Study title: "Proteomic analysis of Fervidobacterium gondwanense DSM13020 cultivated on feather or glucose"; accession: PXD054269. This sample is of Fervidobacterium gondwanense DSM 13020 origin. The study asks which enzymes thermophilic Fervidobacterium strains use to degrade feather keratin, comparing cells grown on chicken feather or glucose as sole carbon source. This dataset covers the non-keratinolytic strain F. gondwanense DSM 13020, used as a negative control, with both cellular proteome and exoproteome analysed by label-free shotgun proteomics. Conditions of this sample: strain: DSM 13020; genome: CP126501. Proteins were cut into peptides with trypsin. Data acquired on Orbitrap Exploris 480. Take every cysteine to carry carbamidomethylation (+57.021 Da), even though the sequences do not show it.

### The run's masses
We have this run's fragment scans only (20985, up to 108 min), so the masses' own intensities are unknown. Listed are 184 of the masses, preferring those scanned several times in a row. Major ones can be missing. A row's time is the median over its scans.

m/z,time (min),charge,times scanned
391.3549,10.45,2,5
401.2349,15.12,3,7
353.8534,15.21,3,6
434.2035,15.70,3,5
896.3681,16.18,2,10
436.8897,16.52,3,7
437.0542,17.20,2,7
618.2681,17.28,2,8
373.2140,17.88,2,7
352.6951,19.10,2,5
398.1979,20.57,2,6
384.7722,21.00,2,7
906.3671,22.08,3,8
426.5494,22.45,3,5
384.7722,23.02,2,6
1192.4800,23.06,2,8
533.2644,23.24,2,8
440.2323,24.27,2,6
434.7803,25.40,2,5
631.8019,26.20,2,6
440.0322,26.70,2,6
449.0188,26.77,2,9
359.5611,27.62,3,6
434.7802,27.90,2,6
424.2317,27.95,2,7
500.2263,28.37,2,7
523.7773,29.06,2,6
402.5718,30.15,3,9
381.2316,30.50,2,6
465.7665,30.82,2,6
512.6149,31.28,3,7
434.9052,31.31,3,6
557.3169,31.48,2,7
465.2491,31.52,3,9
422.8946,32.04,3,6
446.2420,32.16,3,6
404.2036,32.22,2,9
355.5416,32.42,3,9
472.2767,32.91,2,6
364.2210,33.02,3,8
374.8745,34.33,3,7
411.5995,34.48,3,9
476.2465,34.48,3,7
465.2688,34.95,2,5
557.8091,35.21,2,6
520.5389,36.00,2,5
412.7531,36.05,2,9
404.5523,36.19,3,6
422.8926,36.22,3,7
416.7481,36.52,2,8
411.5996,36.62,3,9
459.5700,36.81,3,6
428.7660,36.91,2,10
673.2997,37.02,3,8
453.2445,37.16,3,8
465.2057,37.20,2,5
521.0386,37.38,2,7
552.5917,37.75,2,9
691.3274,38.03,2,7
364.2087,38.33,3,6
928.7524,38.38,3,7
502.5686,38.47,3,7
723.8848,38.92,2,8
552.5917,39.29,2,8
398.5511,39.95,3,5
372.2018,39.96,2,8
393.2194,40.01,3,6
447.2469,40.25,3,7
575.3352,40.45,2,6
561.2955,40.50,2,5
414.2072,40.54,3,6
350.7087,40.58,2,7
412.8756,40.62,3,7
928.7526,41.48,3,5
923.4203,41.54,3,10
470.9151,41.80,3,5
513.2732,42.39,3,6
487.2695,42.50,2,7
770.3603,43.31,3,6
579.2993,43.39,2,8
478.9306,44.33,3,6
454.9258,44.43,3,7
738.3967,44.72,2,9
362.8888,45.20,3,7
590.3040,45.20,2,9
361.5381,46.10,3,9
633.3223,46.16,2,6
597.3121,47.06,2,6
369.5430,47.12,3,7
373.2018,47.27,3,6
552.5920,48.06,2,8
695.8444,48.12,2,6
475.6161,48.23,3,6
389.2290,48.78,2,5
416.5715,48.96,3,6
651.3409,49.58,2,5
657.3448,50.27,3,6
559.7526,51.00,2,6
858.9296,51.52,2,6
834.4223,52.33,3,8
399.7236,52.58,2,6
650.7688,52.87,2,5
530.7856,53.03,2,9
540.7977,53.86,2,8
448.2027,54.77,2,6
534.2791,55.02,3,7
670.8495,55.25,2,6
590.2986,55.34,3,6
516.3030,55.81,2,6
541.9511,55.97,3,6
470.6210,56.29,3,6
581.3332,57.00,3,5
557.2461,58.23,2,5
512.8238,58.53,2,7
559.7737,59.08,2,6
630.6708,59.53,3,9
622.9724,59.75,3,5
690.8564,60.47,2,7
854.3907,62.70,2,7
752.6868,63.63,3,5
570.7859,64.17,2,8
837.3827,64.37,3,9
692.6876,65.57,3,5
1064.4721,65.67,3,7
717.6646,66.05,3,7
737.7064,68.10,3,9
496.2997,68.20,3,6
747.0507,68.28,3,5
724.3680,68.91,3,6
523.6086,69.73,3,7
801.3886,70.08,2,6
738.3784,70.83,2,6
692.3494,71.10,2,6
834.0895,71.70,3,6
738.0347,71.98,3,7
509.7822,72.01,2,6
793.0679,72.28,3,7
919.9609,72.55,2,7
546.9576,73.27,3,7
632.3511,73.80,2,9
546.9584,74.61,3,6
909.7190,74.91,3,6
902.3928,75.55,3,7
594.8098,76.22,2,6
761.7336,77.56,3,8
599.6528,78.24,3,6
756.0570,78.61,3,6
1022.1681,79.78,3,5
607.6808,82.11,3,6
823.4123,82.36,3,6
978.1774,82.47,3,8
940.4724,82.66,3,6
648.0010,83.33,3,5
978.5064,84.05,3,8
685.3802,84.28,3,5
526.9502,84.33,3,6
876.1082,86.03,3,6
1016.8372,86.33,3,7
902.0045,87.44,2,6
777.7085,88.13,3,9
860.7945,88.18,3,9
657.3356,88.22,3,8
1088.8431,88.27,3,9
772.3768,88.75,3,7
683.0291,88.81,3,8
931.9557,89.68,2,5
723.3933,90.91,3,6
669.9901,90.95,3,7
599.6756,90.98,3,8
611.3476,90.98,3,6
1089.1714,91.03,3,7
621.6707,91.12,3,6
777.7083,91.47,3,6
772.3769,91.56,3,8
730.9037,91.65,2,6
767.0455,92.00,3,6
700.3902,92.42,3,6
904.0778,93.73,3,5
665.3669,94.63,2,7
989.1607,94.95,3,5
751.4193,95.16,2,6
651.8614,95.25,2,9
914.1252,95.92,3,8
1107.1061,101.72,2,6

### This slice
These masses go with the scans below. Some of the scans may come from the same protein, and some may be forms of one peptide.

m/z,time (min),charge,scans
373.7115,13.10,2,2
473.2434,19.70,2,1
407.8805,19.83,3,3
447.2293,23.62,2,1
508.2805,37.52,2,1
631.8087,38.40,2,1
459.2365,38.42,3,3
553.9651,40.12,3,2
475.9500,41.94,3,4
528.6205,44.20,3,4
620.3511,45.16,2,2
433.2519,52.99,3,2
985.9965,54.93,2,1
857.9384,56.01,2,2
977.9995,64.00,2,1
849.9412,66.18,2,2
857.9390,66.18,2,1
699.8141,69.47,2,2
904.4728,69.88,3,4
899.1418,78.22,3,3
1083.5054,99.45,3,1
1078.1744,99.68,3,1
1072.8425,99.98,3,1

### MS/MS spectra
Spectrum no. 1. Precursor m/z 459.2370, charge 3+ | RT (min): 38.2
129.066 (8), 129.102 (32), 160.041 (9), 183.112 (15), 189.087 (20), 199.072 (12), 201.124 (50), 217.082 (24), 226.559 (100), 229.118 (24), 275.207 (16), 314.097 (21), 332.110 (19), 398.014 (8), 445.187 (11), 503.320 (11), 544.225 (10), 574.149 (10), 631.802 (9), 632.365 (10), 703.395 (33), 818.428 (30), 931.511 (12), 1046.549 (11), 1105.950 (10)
Fragment matches: 275.207 y2 +KK, 503.320 y4 +DL, 632.365 y5 +E, 703.395 y6 +A, 818.428 y7 +D, 931.511 y8 +L, 1046.549 y9 +D, 631.802 y11 2+ +DT, 229.118 b2 +LD, 445.187 b4 +TD, 129.102 y1-H2O, 201.124 a2, 189.087 DT-CO internal, 199.072 DT-H2O internal, 217.082 DT internal, 314.097 DTD-H2O internal, 332.110 DTD internal
Assignment: LDTDLDAEDLKK
Confidence in the match: high, 99%
From: Pyruvate, phosphate dikinase (SAMN02745226_00613, A0A1M7S7Q3)

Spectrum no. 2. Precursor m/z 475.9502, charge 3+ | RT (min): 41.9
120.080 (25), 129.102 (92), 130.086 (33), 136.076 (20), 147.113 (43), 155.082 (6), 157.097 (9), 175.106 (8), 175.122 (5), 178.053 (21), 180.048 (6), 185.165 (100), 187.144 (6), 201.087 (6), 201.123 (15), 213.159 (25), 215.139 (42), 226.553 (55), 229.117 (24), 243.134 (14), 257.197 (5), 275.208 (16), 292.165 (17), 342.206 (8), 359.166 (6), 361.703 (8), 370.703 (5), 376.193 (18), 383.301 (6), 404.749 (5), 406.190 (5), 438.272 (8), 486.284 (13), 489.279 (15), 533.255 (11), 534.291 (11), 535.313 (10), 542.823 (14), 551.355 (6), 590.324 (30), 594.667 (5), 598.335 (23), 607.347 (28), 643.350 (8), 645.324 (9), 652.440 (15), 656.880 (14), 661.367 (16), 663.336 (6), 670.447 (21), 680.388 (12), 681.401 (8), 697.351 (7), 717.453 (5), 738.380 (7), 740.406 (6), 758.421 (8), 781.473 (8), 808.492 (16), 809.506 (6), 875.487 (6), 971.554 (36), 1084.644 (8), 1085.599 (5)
Fragment matches: 147.113 y1 +K, 275.208 y2 +K, 438.272 y3 +Y, 551.355 y4 +I, 680.388 y5 +E, 808.492 y6 +K, 404.749 y6 2+, 971.554 y7 +Y, 486.284 y7 2+, 1084.644 y8 +I, 542.823 y8 2+, 607.347 y9 2+ +E, 656.880 y10 2+ +V, 213.159 b2 +LV, 342.206 b3 +E, 875.487 b7, 129.102 y1-H2O, 130.086 y1-NH3, 257.197 y2-H2O, 598.335 y9-H2O 2+, 185.165 a2, 201.123 VE-CO internal, 215.139 EI-CO internal, 229.117 VE internal, 243.134 EI internal, 292.165 YK internal, 534.291 EIYK internal, 136.076 immonium Y
Assignment: LVEIYKEIYKK
Confidence in the match: high, 99%
From: Pyruvate, phosphate dikinase (SAMN02745226_00613, A0A1M7S7Q3)

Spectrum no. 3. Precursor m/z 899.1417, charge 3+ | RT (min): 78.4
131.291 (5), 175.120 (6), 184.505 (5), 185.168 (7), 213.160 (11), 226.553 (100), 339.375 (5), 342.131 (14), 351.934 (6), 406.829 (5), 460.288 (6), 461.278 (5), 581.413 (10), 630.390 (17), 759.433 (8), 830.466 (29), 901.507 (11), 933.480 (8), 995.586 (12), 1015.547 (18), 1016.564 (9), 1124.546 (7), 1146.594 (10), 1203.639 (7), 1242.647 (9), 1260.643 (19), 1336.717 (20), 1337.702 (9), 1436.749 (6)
Fragment matches: 175.120 y1 +R, 460.288 y4 +LTA, 630.390 y6 +GI, 759.433 y7 +E, 830.466 y8 +A, 901.507 y9 +A, 1015.547 y10 +N, 1146.594 y11 +M, 1260.643 y13 +GG, 213.160 b2 +VL, 581.413 b5 +LVR, 995.586 b9, 1336.717 b12 +PED, 933.480 b18 2+, 1242.647 y13-H2O, 185.168 a2, 342.131 PED internal
Assignment: VLLVRPETSPEDVGGMNAAEGILTAR
Confidence in the match: high, 99%
From: Pyruvate, phosphate dikinase (SAMN02745226_00613, A0A1M7S7Q3)

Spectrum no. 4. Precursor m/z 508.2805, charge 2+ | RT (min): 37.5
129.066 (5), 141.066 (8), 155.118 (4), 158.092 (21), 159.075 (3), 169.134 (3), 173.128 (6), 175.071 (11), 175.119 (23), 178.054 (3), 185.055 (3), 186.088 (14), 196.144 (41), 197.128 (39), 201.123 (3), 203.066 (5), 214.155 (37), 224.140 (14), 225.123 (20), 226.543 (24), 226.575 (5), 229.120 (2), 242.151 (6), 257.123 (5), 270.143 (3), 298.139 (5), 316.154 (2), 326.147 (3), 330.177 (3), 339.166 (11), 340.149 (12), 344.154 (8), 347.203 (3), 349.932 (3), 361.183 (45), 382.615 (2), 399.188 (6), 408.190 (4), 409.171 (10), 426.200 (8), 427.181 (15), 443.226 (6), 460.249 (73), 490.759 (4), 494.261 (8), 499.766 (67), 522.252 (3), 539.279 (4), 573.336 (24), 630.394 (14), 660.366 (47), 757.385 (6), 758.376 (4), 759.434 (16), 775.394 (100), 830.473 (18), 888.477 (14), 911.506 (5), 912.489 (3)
Compared with scan 3, this peptide measures about 1679.86 Da lighter. The peaks in common include that scan's y1, y6, y7 and y8.
Fragment matches: 175.119 y1 +R, 347.203 y3 +TA, 630.394 y6 +GIL, 759.434 y7 +E, 830.473 y8 +A, 186.088 b2 +NA, 257.123 b3 +A, 330.177 y3-NH3, 158.092 a2, 499.766 prec-NH3 2+
Assignment: NAAEGILTAR
Confidence in the match: medium, 65%
From: Pyruvate, phosphate dikinase (SAMN02745226_00613, A0A1M7S7Q3), if the peptide is right

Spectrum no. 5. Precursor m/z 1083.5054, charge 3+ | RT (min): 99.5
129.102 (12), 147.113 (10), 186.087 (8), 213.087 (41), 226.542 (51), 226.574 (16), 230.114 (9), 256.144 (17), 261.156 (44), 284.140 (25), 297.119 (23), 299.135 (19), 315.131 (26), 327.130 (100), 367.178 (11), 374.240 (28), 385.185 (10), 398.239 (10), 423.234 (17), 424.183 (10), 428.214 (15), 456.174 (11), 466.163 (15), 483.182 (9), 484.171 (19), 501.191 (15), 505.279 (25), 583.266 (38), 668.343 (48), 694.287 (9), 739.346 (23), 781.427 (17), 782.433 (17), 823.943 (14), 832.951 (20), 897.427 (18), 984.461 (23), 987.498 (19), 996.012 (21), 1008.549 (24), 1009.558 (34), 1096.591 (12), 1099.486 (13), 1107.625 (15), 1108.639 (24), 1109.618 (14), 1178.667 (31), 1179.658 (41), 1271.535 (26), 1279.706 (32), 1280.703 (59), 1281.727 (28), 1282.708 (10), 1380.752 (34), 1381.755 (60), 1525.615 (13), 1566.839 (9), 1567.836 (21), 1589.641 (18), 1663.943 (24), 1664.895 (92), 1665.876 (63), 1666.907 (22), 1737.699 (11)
Fragment matches: 423.234 y3 +FTR, 583.266 y4 +C, 739.346 y6 +GV, 897.427 y8 +GT, 984.461 y9 +S, 1099.486 y10 +D, 1271.535 y12 +GD, 1589.641 y15 +GNM(+15.99), 315.131 b3 +EGQ, 428.214 b4 +L, 1096.591 b11, 297.119 b3-H2O
Assignment: EGQLLGTAVNIVAM(+15.99)VFGNM(+15.99)GDDSGTGVCFTR
Confidence in the match: fairly high, 90%
From: Pyruvate, phosphate dikinase (SAMN02745226_00613, A0A1M7S7Q3)

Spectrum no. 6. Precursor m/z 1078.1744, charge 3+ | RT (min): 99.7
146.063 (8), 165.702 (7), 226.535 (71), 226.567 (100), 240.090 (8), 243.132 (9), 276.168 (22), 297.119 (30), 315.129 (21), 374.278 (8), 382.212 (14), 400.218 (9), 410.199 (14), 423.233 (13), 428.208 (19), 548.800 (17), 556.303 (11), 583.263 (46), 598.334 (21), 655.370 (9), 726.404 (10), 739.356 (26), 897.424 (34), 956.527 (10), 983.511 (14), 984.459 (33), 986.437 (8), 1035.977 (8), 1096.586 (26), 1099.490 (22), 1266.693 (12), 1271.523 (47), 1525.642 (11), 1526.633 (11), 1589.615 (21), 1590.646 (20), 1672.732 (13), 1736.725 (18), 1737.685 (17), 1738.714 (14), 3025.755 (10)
Against scan 5, this peptide measures about 15.99 Da lighter. The peaks in common include scan 5's y3, y4, y6, y8, y9, y10, y12 and y15.
Fragment matches: 276.168 y2 +TR, 423.233 y3 +F, 583.263 y4 +C, 739.356 y6 +GV, 897.424 y8 +GT, 984.459 y9 +S, 1099.490 y10 +D, 1271.523 y12 +GD, 1589.615 y15 +GNM(+15.99), 1736.725 y16 +F, 315.129 b3 +EGQ, 428.208 b4 +L, 983.511 b10, 1096.586 b11 +I, 1266.693 b13 +VA, 297.119 b3-H2O, 410.199 b4-H2O, 400.218 a4
Assignment: EGQLLGTAVNIVAMVFGNM(+15.99)GDDSGTGVCFTR
Confidence in the match: fairly high, 95%
From: Pyruvate, phosphate dikinase (SAMN02745226_00613, A0A1M7S7Q3)

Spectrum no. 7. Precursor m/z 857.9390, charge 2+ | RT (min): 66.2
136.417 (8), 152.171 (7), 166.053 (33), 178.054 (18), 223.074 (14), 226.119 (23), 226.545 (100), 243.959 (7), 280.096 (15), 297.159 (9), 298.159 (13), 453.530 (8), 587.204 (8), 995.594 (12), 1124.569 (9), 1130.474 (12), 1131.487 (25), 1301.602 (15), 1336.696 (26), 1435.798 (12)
Compared with scan 3, the neutral mass is about 980.54 Da lighter. Shared peaks include that scan's b9 and b12. Shifted by that mass: that scan's y11 to 166.053 (y1 here), y13 to 280.096 (y3 here).
Fragment matches: 166.053 y1 +M(+15.99), 223.074 y2 +G, 280.096 y3 +G, 995.594 b9, 1336.696 b12 +PED, 1435.798 b13 +V
Assignment: VLLVRPETSPEDVGGM(+15.99)
Confidence in the match: fairly high, 90%
From: Pyruvate, phosphate dikinase (SAMN02745226_00613, A0A1M7S7Q3)

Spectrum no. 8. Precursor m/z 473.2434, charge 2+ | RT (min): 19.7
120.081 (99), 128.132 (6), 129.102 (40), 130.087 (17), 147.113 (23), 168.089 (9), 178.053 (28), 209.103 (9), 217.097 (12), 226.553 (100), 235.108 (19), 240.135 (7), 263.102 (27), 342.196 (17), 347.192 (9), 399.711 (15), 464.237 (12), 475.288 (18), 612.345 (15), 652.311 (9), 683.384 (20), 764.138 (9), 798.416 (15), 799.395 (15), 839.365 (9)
Fragment matches: 147.113 y1 +K, 347.192 y3 +AE, 475.288 y4 +K, 612.345 y5 +H, 683.384 y6 +A, 342.196 y6 2+, 798.416 y7 +D, 399.711 y7 2+, 263.102 b2 +FD, 129.102 y1-H2O, 130.087 y1-NH3, 652.311 b6-H2O, 235.108 a2, 464.237 prec-H2O 2+, 209.103 AH internal, 120.081 immonium F
Assignment: FDAHKAEK
Confidence in the match: high, 99%
From: Pyruvate, phosphate dikinase (SAMN02745226_00613, A0A1M7S7Q3)

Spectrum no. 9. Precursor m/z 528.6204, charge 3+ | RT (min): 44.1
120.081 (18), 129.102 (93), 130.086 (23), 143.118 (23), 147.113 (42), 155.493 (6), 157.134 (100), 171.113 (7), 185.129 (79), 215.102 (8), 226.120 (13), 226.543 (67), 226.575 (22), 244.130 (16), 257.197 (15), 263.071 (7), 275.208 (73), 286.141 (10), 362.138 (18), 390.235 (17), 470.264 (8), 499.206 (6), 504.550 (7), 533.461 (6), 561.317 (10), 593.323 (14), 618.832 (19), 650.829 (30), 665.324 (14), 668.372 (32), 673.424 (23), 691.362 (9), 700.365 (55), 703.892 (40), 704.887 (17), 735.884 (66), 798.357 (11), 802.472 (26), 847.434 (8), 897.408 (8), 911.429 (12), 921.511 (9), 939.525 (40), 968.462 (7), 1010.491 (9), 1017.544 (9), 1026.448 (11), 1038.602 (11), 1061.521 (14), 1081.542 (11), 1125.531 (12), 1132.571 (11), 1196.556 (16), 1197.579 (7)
Fragment matches: 147.113 y1 +K, 275.208 y2 +K, 390.235 y3 +D, 673.424 y6 +GLI, 802.472 y7 +E, 939.525 y8 +H, 470.264 y8 2+, 1038.602 y9 +V, 593.323 y10 2+ +M(+15.99), 650.829 y11 2+ +D, 700.365 y12 2+ +V, 735.884 y13 2+ +A, 185.129 b2 +IA, 911.429 b8, 968.462 b9 +G, 1081.542 b10 +L, 129.102 y1-H2O, 130.086 y1-NH3, 257.197 y2-H2O, 921.511 y8-H2O, 561.317 y10-CH4SO 2+, 618.832 y11-CH4SO 2+, 668.372 y12-CH4SO 2+, 691.362 y12-H2O 2+, 847.434 b8-CH4SO, 1017.544 b10-CH4SO, 157.134 a2, 143.118 AV-CO internal, 171.113 AV internal, 215.102 VD internal, 244.130 DK internal, 263.071 DM(+15.99) internal, 286.141 AVD internal, 362.138 VDM(+15.99) internal
Assignment: IAVDM(+15.99)VHEGLIDKK
Confidence in the match: high, 99%
From: Pyruvate, phosphate dikinase (SAMN02745226_00613, A0A1M7S7Q3)

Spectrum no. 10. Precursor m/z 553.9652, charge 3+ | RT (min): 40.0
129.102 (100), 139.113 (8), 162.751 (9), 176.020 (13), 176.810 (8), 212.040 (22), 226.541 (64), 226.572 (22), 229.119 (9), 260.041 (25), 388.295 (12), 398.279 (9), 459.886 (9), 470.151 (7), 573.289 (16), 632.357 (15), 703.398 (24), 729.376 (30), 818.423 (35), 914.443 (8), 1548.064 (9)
Against scan 1, the neutral mass is about 284.18 Da heavier. Shared peaks include that scan's y5, y6 and y7. Shifted by that mass: that scan's b4 to 729.376 (b7 here).
Fragment matches: 388.295 y3 +LKK, 632.357 y5 +ED, 703.398 y6 +A, 818.423 y7 +D, 398.279 b4, 729.376 b7 +DTD, 129.102 a2, 229.119 LD internal
Assignment: GVKLDTDLDAEDLKK
Confidence in the match: fairly high, 90%
From: Pyruvate, phosphate dikinase (SAMN02745226_00613, A0A1M7S7Q3)

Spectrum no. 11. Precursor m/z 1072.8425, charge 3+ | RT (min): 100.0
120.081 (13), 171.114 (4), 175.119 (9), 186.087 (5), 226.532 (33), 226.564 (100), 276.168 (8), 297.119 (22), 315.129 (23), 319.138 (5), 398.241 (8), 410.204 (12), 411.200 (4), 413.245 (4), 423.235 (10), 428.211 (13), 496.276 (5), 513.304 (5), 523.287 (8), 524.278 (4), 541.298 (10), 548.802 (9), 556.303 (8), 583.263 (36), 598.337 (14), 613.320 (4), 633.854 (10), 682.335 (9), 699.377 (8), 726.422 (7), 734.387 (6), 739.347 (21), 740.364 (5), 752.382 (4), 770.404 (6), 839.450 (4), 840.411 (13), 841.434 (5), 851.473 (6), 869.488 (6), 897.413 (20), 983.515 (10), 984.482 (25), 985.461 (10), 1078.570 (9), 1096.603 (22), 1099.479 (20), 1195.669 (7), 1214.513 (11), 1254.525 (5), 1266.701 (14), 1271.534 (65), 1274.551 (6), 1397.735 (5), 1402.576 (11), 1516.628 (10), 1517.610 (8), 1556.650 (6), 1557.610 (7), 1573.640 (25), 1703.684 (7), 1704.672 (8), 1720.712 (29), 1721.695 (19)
Relative to scan 6, this peptide measures about 16.00 Da lighter. Shared peaks include scan 6's b13, y2, y3, y4, y6, y8, y10 and y12. Moved by the same mass: scan 6's y15 to 1573.640, y16 to 1720.712.
Fragment matches: 175.119 y1 +R, 276.168 y2 +T, 423.235 y3 +F, 583.263 y4 +C, 682.335 y5 +V, 739.347 y6 +G, 840.411 y7 +T, 897.413 y8 +G, 1099.479 y10 +DS, 1214.513 y11 +D, 1271.534 y12 +G, 1402.576 y13 +M, 1516.628 y14 +N, 1573.640 y15 +G, 1720.712 y16 +F, 315.129 b3 +EGQ, 428.211 b4 +L, 541.298 b5 +L, 699.377 b7 +GT, 770.404 b8 +A, 869.488 b9 +V, 983.515 b10 +N, 1096.603 b11 +I, 1195.669 b12 +V, 1266.701 b13 +A, 1397.735 b14 +M, 1254.525 y12-NH3, 1703.684 y16-NH3, 297.119 b3-H2O, 410.204 b4-H2O, 523.287 b5-H2O, 524.278 b5-NH3, 752.382 b8-H2O, 851.473 b9-H2O, 513.304 a5, 171.114 LG internal, 186.087 GQ internal, 319.138 FGN internal, 398.241 AVNI internal, 120.081 immonium F
Assignment: EGQLLGTAVNIVAMVFGNMGDDSGTGVCFTR
Confidence in the match: high, 99%
From: Pyruvate, phosphate dikinase (SAMN02745226_00613, A0A1M7S7Q3)

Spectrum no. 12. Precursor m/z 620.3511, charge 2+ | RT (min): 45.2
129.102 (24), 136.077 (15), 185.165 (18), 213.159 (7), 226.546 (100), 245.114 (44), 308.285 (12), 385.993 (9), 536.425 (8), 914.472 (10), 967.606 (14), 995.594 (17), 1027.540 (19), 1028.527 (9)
Fragment matches: 245.114 y2 +PE, 914.472 y8, 1027.540 y9 +L, 213.159 b2 +VL, 995.594 b9, 185.165 a2
Assignment: VLLVRPETSPE
Confidence in the match: fairly high, 85%
From: Pyruvate, phosphate dikinase (SAMN02745226_00613, A0A1M7S7Q3)

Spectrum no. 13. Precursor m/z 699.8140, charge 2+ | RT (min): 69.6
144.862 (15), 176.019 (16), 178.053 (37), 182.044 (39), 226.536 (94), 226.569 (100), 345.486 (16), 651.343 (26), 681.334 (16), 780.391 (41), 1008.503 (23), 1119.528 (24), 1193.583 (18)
Fragment matches: 651.343 y5, 780.391 y6 +E, 1008.503 y8 +DI, 1119.528 y9-NH3
Assignment: DM(+15.99)QDIEFTVER
Confidence in the match: fairly high, 90%
From: Pyruvate, phosphate dikinase (SAMN02745226_00613, A0A1M7S7Q3)

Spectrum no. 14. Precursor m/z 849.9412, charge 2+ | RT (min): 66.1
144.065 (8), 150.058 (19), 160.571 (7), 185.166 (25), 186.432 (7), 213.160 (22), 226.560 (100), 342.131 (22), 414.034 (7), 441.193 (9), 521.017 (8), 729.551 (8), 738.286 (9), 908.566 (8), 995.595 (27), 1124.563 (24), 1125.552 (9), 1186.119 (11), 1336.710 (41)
Relative to scan 7, the neutral mass is about 16.00 Da lighter. Recurring here: that scan's b9 and b12. Shifted by that mass: scan 7's y1 to 150.058.
Fragment matches: 150.058 y1 +M, 213.160 b2 +VL, 995.595 b9, 1336.710 b12 +PED, 185.166 a2, 342.131 PED internal
Assignment: VLLVRPETSPEDVGGM
Confidence in the match: fairly high, 90%
From: Pyruvate, phosphate dikinase (SAMN02745226_00613, A0A1M7S7Q3)

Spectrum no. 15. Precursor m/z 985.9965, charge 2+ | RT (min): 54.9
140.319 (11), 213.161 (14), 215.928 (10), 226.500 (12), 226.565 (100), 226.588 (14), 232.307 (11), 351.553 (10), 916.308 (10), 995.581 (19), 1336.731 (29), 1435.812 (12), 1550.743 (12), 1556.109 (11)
Against scan 14, the neutral mass is about 272.11 Da heavier. The peaks in common include that scan's b2, b9 and b12.
Fragment matches: 213.161 b2 +VL, 995.581 b9, 1336.731 b12 +PED
Assignment: VLLVRPETSPEDVGGM(+15.99)NAA
Confidence in the match: low, 60%
From: Pyruvate, phosphate dikinase (SAMN02745226_00613, A0A1M7S7Q3), if the peptide is right

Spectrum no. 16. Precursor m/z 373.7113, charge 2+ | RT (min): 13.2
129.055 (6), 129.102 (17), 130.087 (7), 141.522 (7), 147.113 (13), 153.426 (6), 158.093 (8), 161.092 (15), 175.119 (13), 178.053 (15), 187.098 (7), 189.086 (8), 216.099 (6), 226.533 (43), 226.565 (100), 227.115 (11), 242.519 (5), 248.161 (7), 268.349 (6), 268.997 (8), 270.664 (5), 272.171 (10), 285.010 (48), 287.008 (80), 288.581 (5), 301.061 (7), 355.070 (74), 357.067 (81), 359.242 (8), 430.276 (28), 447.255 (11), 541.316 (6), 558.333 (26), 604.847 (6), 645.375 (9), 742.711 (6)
Fragment matches: 175.119 y1 +R, 359.242 y3 +AI, 430.276 y4 +A, 558.333 y5 +Q, 645.375 y6 +S, 189.086 b2 +TS, 158.093 y1-NH3, 541.316 y5-NH3, 161.092 a2
Assignment: TSQAAIR
Confidence in the match: high, 98%
From: Pyruvate, phosphate dikinase (SAMN02745226_00613, A0A1M7S7Q3)

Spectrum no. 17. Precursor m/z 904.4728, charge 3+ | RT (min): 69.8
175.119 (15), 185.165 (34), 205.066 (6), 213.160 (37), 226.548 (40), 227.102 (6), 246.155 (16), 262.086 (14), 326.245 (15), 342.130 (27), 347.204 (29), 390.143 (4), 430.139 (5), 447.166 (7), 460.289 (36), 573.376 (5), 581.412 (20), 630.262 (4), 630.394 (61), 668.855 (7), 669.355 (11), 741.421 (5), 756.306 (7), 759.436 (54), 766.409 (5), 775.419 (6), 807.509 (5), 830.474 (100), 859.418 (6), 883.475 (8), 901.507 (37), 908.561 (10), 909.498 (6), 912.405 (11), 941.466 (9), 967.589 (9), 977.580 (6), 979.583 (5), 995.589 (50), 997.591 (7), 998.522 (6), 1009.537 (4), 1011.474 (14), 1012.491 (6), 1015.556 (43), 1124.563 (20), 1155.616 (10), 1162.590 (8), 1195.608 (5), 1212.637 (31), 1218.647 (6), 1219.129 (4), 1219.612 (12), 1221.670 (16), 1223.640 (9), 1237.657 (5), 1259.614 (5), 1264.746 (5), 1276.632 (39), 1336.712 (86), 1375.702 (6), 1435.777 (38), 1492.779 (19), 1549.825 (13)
Relative to scan 3, the neutral mass is about 15.99 Da heavier. The peaks in common include that scan's b12, y1, y4, y6, y7, y8, y9 and y10. Shifted by that mass, divided by the ion's charge: scan 3's b18 2+ to 941.466, y11 to 1162.590, y13 to 1276.632.
Fragment matches: 175.119 y1 +R, 246.155 y2 +A, 347.204 y3 +T, 460.289 y4 +L, 573.376 y5 +I, 630.394 y6 +G, 759.436 y7 +E, 830.474 y8 +A, 901.507 y9 +A, 1015.556 y10 +N, 1162.590 y11 +M(+15.99), 1219.612 y12 +G, 1276.632 y13 +G, 1375.702 y14 +V, 213.160 b2 +VL, 326.245 b3 +L, 581.412 b5 +VR, 807.509 b7 +PE, 908.561 b8 +T, 995.589 b9 +S, 1336.712 b12 +PED, 668.855 b12 2+, 1435.777 b13 +V, 1549.825 b15 +GG, 775.419 b15 2+, 941.466 b18 2+ +M(+15.99)NA, 741.421 y7-H2O, 998.522 y10-NH3, 1155.616 y12-CH4SO, 1212.637 y13-CH4SO, 1259.614 y13-NH3, 977.580 b9-H2O, 766.409 b15-H2O 2+, 185.165 a2, 967.589 a9, 205.066 GM(+15.99) internal, 227.102 PE internal, 262.086 M(+15.99)N internal, 342.130 PED internal, 390.143 GM(+15.99)NA internal, 669.355 b12 2+ 13C
Assignment: VLLVRPETSPEDVGGM(+15.99)NAAEGILTAR
Confidence in the match: high, 99%
From: Pyruvate, phosphate dikinase (SAMN02745226_00613, A0A1M7S7Q3)

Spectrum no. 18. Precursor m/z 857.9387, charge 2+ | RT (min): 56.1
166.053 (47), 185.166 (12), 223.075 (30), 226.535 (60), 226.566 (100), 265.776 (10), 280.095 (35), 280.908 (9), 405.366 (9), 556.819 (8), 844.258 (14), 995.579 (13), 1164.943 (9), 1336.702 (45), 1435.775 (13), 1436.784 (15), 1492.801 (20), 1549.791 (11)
The same precursor as scan 7, but 10 min earlier. The peaks in common include scan 7's b9, b12, b13, y1, y2 and y3.
Fragment matches: 166.053 y1 +M(+15.99), 223.075 y2 +G, 280.095 y3 +G, 995.579 b9, 1336.702 b12 +PED, 1435.775 b13 +V, 1492.801 b14 +G, 185.166 a2, 1436.784 b13 13C
Assignment: VLLVRPETSPEDVGGM(+15.99)
Confidence in the match: fairly high, 90%
From: Pyruvate, phosphate dikinase (SAMN02745226_00613, A0A1M7S7Q3)

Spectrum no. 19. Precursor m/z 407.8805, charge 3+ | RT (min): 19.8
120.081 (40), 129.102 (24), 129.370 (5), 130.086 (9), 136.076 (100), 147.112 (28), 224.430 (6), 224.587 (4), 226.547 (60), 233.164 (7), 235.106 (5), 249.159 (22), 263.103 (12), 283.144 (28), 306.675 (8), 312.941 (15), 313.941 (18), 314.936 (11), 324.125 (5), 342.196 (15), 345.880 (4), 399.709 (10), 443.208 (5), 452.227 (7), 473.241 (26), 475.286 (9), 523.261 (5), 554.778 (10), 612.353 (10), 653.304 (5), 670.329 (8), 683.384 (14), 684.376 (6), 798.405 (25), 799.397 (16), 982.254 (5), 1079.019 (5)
Relative to scan 8, this peptide measures about 276.15 Da heavier. Shared peaks include that scan's y1, y4, y5, y6, y6 2+, y7 and y7 2+.
Fragment matches: 147.112 y1 +K, 475.286 y4 +KAE, 612.353 y5 +H, 306.675 y5 2+, 683.384 y6 +A, 342.196 y6 2+, 798.405 y7 +D, 399.709 y7 2+, 473.241 y8 2+ +F, 554.778 y9 2+ +Y, 129.102 y1-H2O, 130.086 y1-NH3, 249.159 a2, 235.106 FD-CO internal, 263.103 FD internal, 452.227 DAHK internal, 120.081 immonium F, 136.076 immonium Y
Assignment: IYFDAHKAEK
Confidence in the match: high, 99%
From: Pyruvate, phosphate dikinase (SAMN02745226_00613, A0A1M7S7Q3)

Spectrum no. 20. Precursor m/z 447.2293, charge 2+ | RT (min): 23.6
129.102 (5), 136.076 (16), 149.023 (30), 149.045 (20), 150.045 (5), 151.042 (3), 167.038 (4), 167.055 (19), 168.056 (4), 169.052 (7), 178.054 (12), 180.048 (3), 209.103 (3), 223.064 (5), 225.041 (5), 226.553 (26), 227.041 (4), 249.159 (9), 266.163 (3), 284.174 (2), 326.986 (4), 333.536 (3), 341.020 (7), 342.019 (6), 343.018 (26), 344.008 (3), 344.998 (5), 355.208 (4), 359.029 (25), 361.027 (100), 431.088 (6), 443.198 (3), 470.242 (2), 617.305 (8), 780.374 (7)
Fragment matches: 284.174 y2 +HK, 355.208 y3 +A, 470.242 y4 +D, 617.305 y5 +F, 780.374 y6 +Y, 129.102 y1-H2O, 266.163 y2-H2O, 249.159 a2, 136.076 immonium Y
Assignment: IYFDAHK
Confidence in the match: fairly high, 90%
From: Pyruvate, phosphate dikinase (SAMN02745226_00613, A0A1M7S7Q3)

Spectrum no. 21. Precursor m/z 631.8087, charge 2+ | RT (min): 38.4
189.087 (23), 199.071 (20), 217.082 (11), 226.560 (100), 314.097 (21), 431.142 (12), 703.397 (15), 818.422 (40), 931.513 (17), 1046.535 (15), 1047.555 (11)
Compared with scan 1, the neutral mass is about 113.09 Da lighter. Shared peaks include scan 1's y6, y7, y8 and y9.
Fragment matches: 703.397 y6, 818.422 y7 +D, 931.513 y8 +L, 1046.535 y9 +D, 217.082 b2 +DT, 199.071 b2-H2O, 314.097 b3-H2O, 189.087 a2, 431.142 DAED internal
Assignment: DTDLDAEDLKK
Confidence in the match: fairly high, 90%
From: Pyruvate, phosphate dikinase (SAMN02745226_00613, A0A1M7S7Q3)

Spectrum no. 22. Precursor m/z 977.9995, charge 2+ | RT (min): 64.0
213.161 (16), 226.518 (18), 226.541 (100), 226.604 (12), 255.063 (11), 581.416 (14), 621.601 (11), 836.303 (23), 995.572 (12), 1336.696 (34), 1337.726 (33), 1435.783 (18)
Relative to scan 3, this peptide measures about 740.42 Da lighter. The peaks in common include scan 3's b2, b5 and b12.
Fragment matches: 213.161 b2 +VL, 581.416 b5 +LVR, 1336.696 b12, 1435.783 b13 +V
Assignment: VLLVRPETSPEDVGGMNAA
Confidence in the match: fairly high, 90%
From: Pyruvate, phosphate dikinase (SAMN02745226_00613, A0A1M7S7Q3)

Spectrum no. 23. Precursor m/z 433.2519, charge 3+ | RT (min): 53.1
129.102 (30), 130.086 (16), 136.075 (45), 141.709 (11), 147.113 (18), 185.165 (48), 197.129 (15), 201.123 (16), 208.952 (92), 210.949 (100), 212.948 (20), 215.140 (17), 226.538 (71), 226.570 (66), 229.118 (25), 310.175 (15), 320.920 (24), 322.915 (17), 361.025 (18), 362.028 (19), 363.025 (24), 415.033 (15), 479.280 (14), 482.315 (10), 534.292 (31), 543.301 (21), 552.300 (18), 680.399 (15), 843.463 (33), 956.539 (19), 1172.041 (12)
Relative to scan 2, the neutral mass is about 128.09 Da lighter. Shared peaks include that scan's y1. Shifted by that mass: that scan's y3 to 310.175 (y2 here), y5 to 552.300 (y4 here), y6 to 680.399 (y5 here), y7 to 843.463 (y6 here), y8 to 956.539 (y7 here).
Fragment matches: 147.113 y1 +K, 310.175 y2 +Y, 552.300 y4 +EI, 680.399 y5 +K, 843.463 y6 +Y, 956.539 y7 +I, 543.301 y8 2+ +E, 129.102 y1-H2O, 130.086 y1-NH3, 534.292 y4-H2O, 185.165 a2, 136.075 immonium Y
Assignment: LVEIYKEIYK
Confidence in the match: high, 99%
From: Pyruvate, phosphate dikinase (SAMN02745226_00613, A0A1M7S7Q3)

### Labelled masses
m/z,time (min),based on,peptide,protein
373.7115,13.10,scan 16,TSQAAIR,"Pyruvate, phosphate dikinase (A0A1M7S7Q3)"
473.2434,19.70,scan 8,FDAHKAEK,"Pyruvate, phosphate dikinase (A0A1M7S7Q3)"
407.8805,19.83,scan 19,IYFDAHKAEK,"Pyruvate, phosphate dikinase (A0A1M7S7Q3)"
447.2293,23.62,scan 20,IYFDAHK,"Pyruvate, phosphate dikinase (A0A1M7S7Q3)"
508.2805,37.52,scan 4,NAAEGILTAR (uncertain),"Pyruvate, phosphate dikinase (A0A1M7S7Q3), if the peptide is right"
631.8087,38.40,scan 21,DTDLDAEDLKK,"Pyruvate, phosphate dikinase (A0A1M7S7Q3)"
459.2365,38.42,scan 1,LDTDLDAEDLKK,"Pyruvate, phosphate dikinase (A0A1M7S7Q3)"
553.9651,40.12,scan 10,GVKLDTDLDAEDLKK,"Pyruvate, phosphate dikinase (A0A1M7S7Q3)"
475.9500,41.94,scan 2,LVEIYKEIYKK,"Pyruvate, phosphate dikinase (A0A1M7S7Q3)"
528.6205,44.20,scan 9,IAVDM(+15.99)VHEGLIDKK,"Pyruvate, phosphate dikinase (A0A1M7S7Q3)"
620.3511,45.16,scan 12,VLLVRPETSPE,"Pyruvate, phosphate dikinase (A0A1M7S7Q3)"
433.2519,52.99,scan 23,LVEIYKEIYK,"Pyruvate, phosphate dikinase (A0A1M7S7Q3)"
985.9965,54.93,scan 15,VLLVRPETSPEDVGGM(+15.99)NAA (uncertain),"Pyruvate, phosphate dikinase (A0A1M7S7Q3), if the peptide is right"
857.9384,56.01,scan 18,VLLVRPETSPEDVGGM(+15.99),"Pyruvate, phosphate dikinase (A0A1M7S7Q3)"
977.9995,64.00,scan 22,VLLVRPETSPEDVGGMNAA,"Pyruvate, phosphate dikinase (A0A1M7S7Q3)"
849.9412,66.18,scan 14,VLLVRPETSPEDVGGM,"Pyruvate, phosphate dikinase (A0A1M7S7Q3)"
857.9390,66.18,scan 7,VLLVRPETSPEDVGGM(+15.99),"Pyruvate, phosphate dikinase (A0A1M7S7Q3)"
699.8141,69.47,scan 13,DM(+15.99)QDIEFTVER,"Pyruvate, phosphate dikinase (A0A1M7S7Q3)"
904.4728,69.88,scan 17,VLLVRPETSPEDVGGM(+15.99)NAAEGILTAR,"Pyruvate, phosphate dikinase (A0A1M7S7Q3)"
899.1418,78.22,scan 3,VLLVRPETSPEDVGGMNAAEGILTAR,"Pyruvate, phosphate dikinase (A0A1M7S7Q3)"
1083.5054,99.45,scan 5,EGQLLGTAVNIVAM(+15.99)VFGNM(+15.99)GDDSGTGVCFTR,"Pyruvate, phosphate dikinase (A0A1M7S7Q3)"
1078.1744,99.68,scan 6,EGQLLGTAVNIVAMVFGNM(+15.99)GDDSGTGVCFTR,"Pyruvate, phosphate dikinase (A0A1M7S7Q3)"
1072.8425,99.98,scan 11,EGQLLGTAVNIVAMVFGNMGDDSGTGVCFTR,"Pyruvate, phosphate dikinase (A0A1M7S7Q3)"

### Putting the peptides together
- Scans 1, 2, 3, 5, 6, 7, 8, 9, 10, 11, 12, 13, 14, 16, 17, 18, 19, 20, 21, 22 and 23: 16 peptides of Pyruvate, phosphate dikinase (SAMN02745226_00613, A0A1M7S7Q3). These scans cover residues 169-194, 234-264, 323-333, 347-367, 412-421 and 429-454 of its 881 residues. Scans 4 and 15 may belong here too.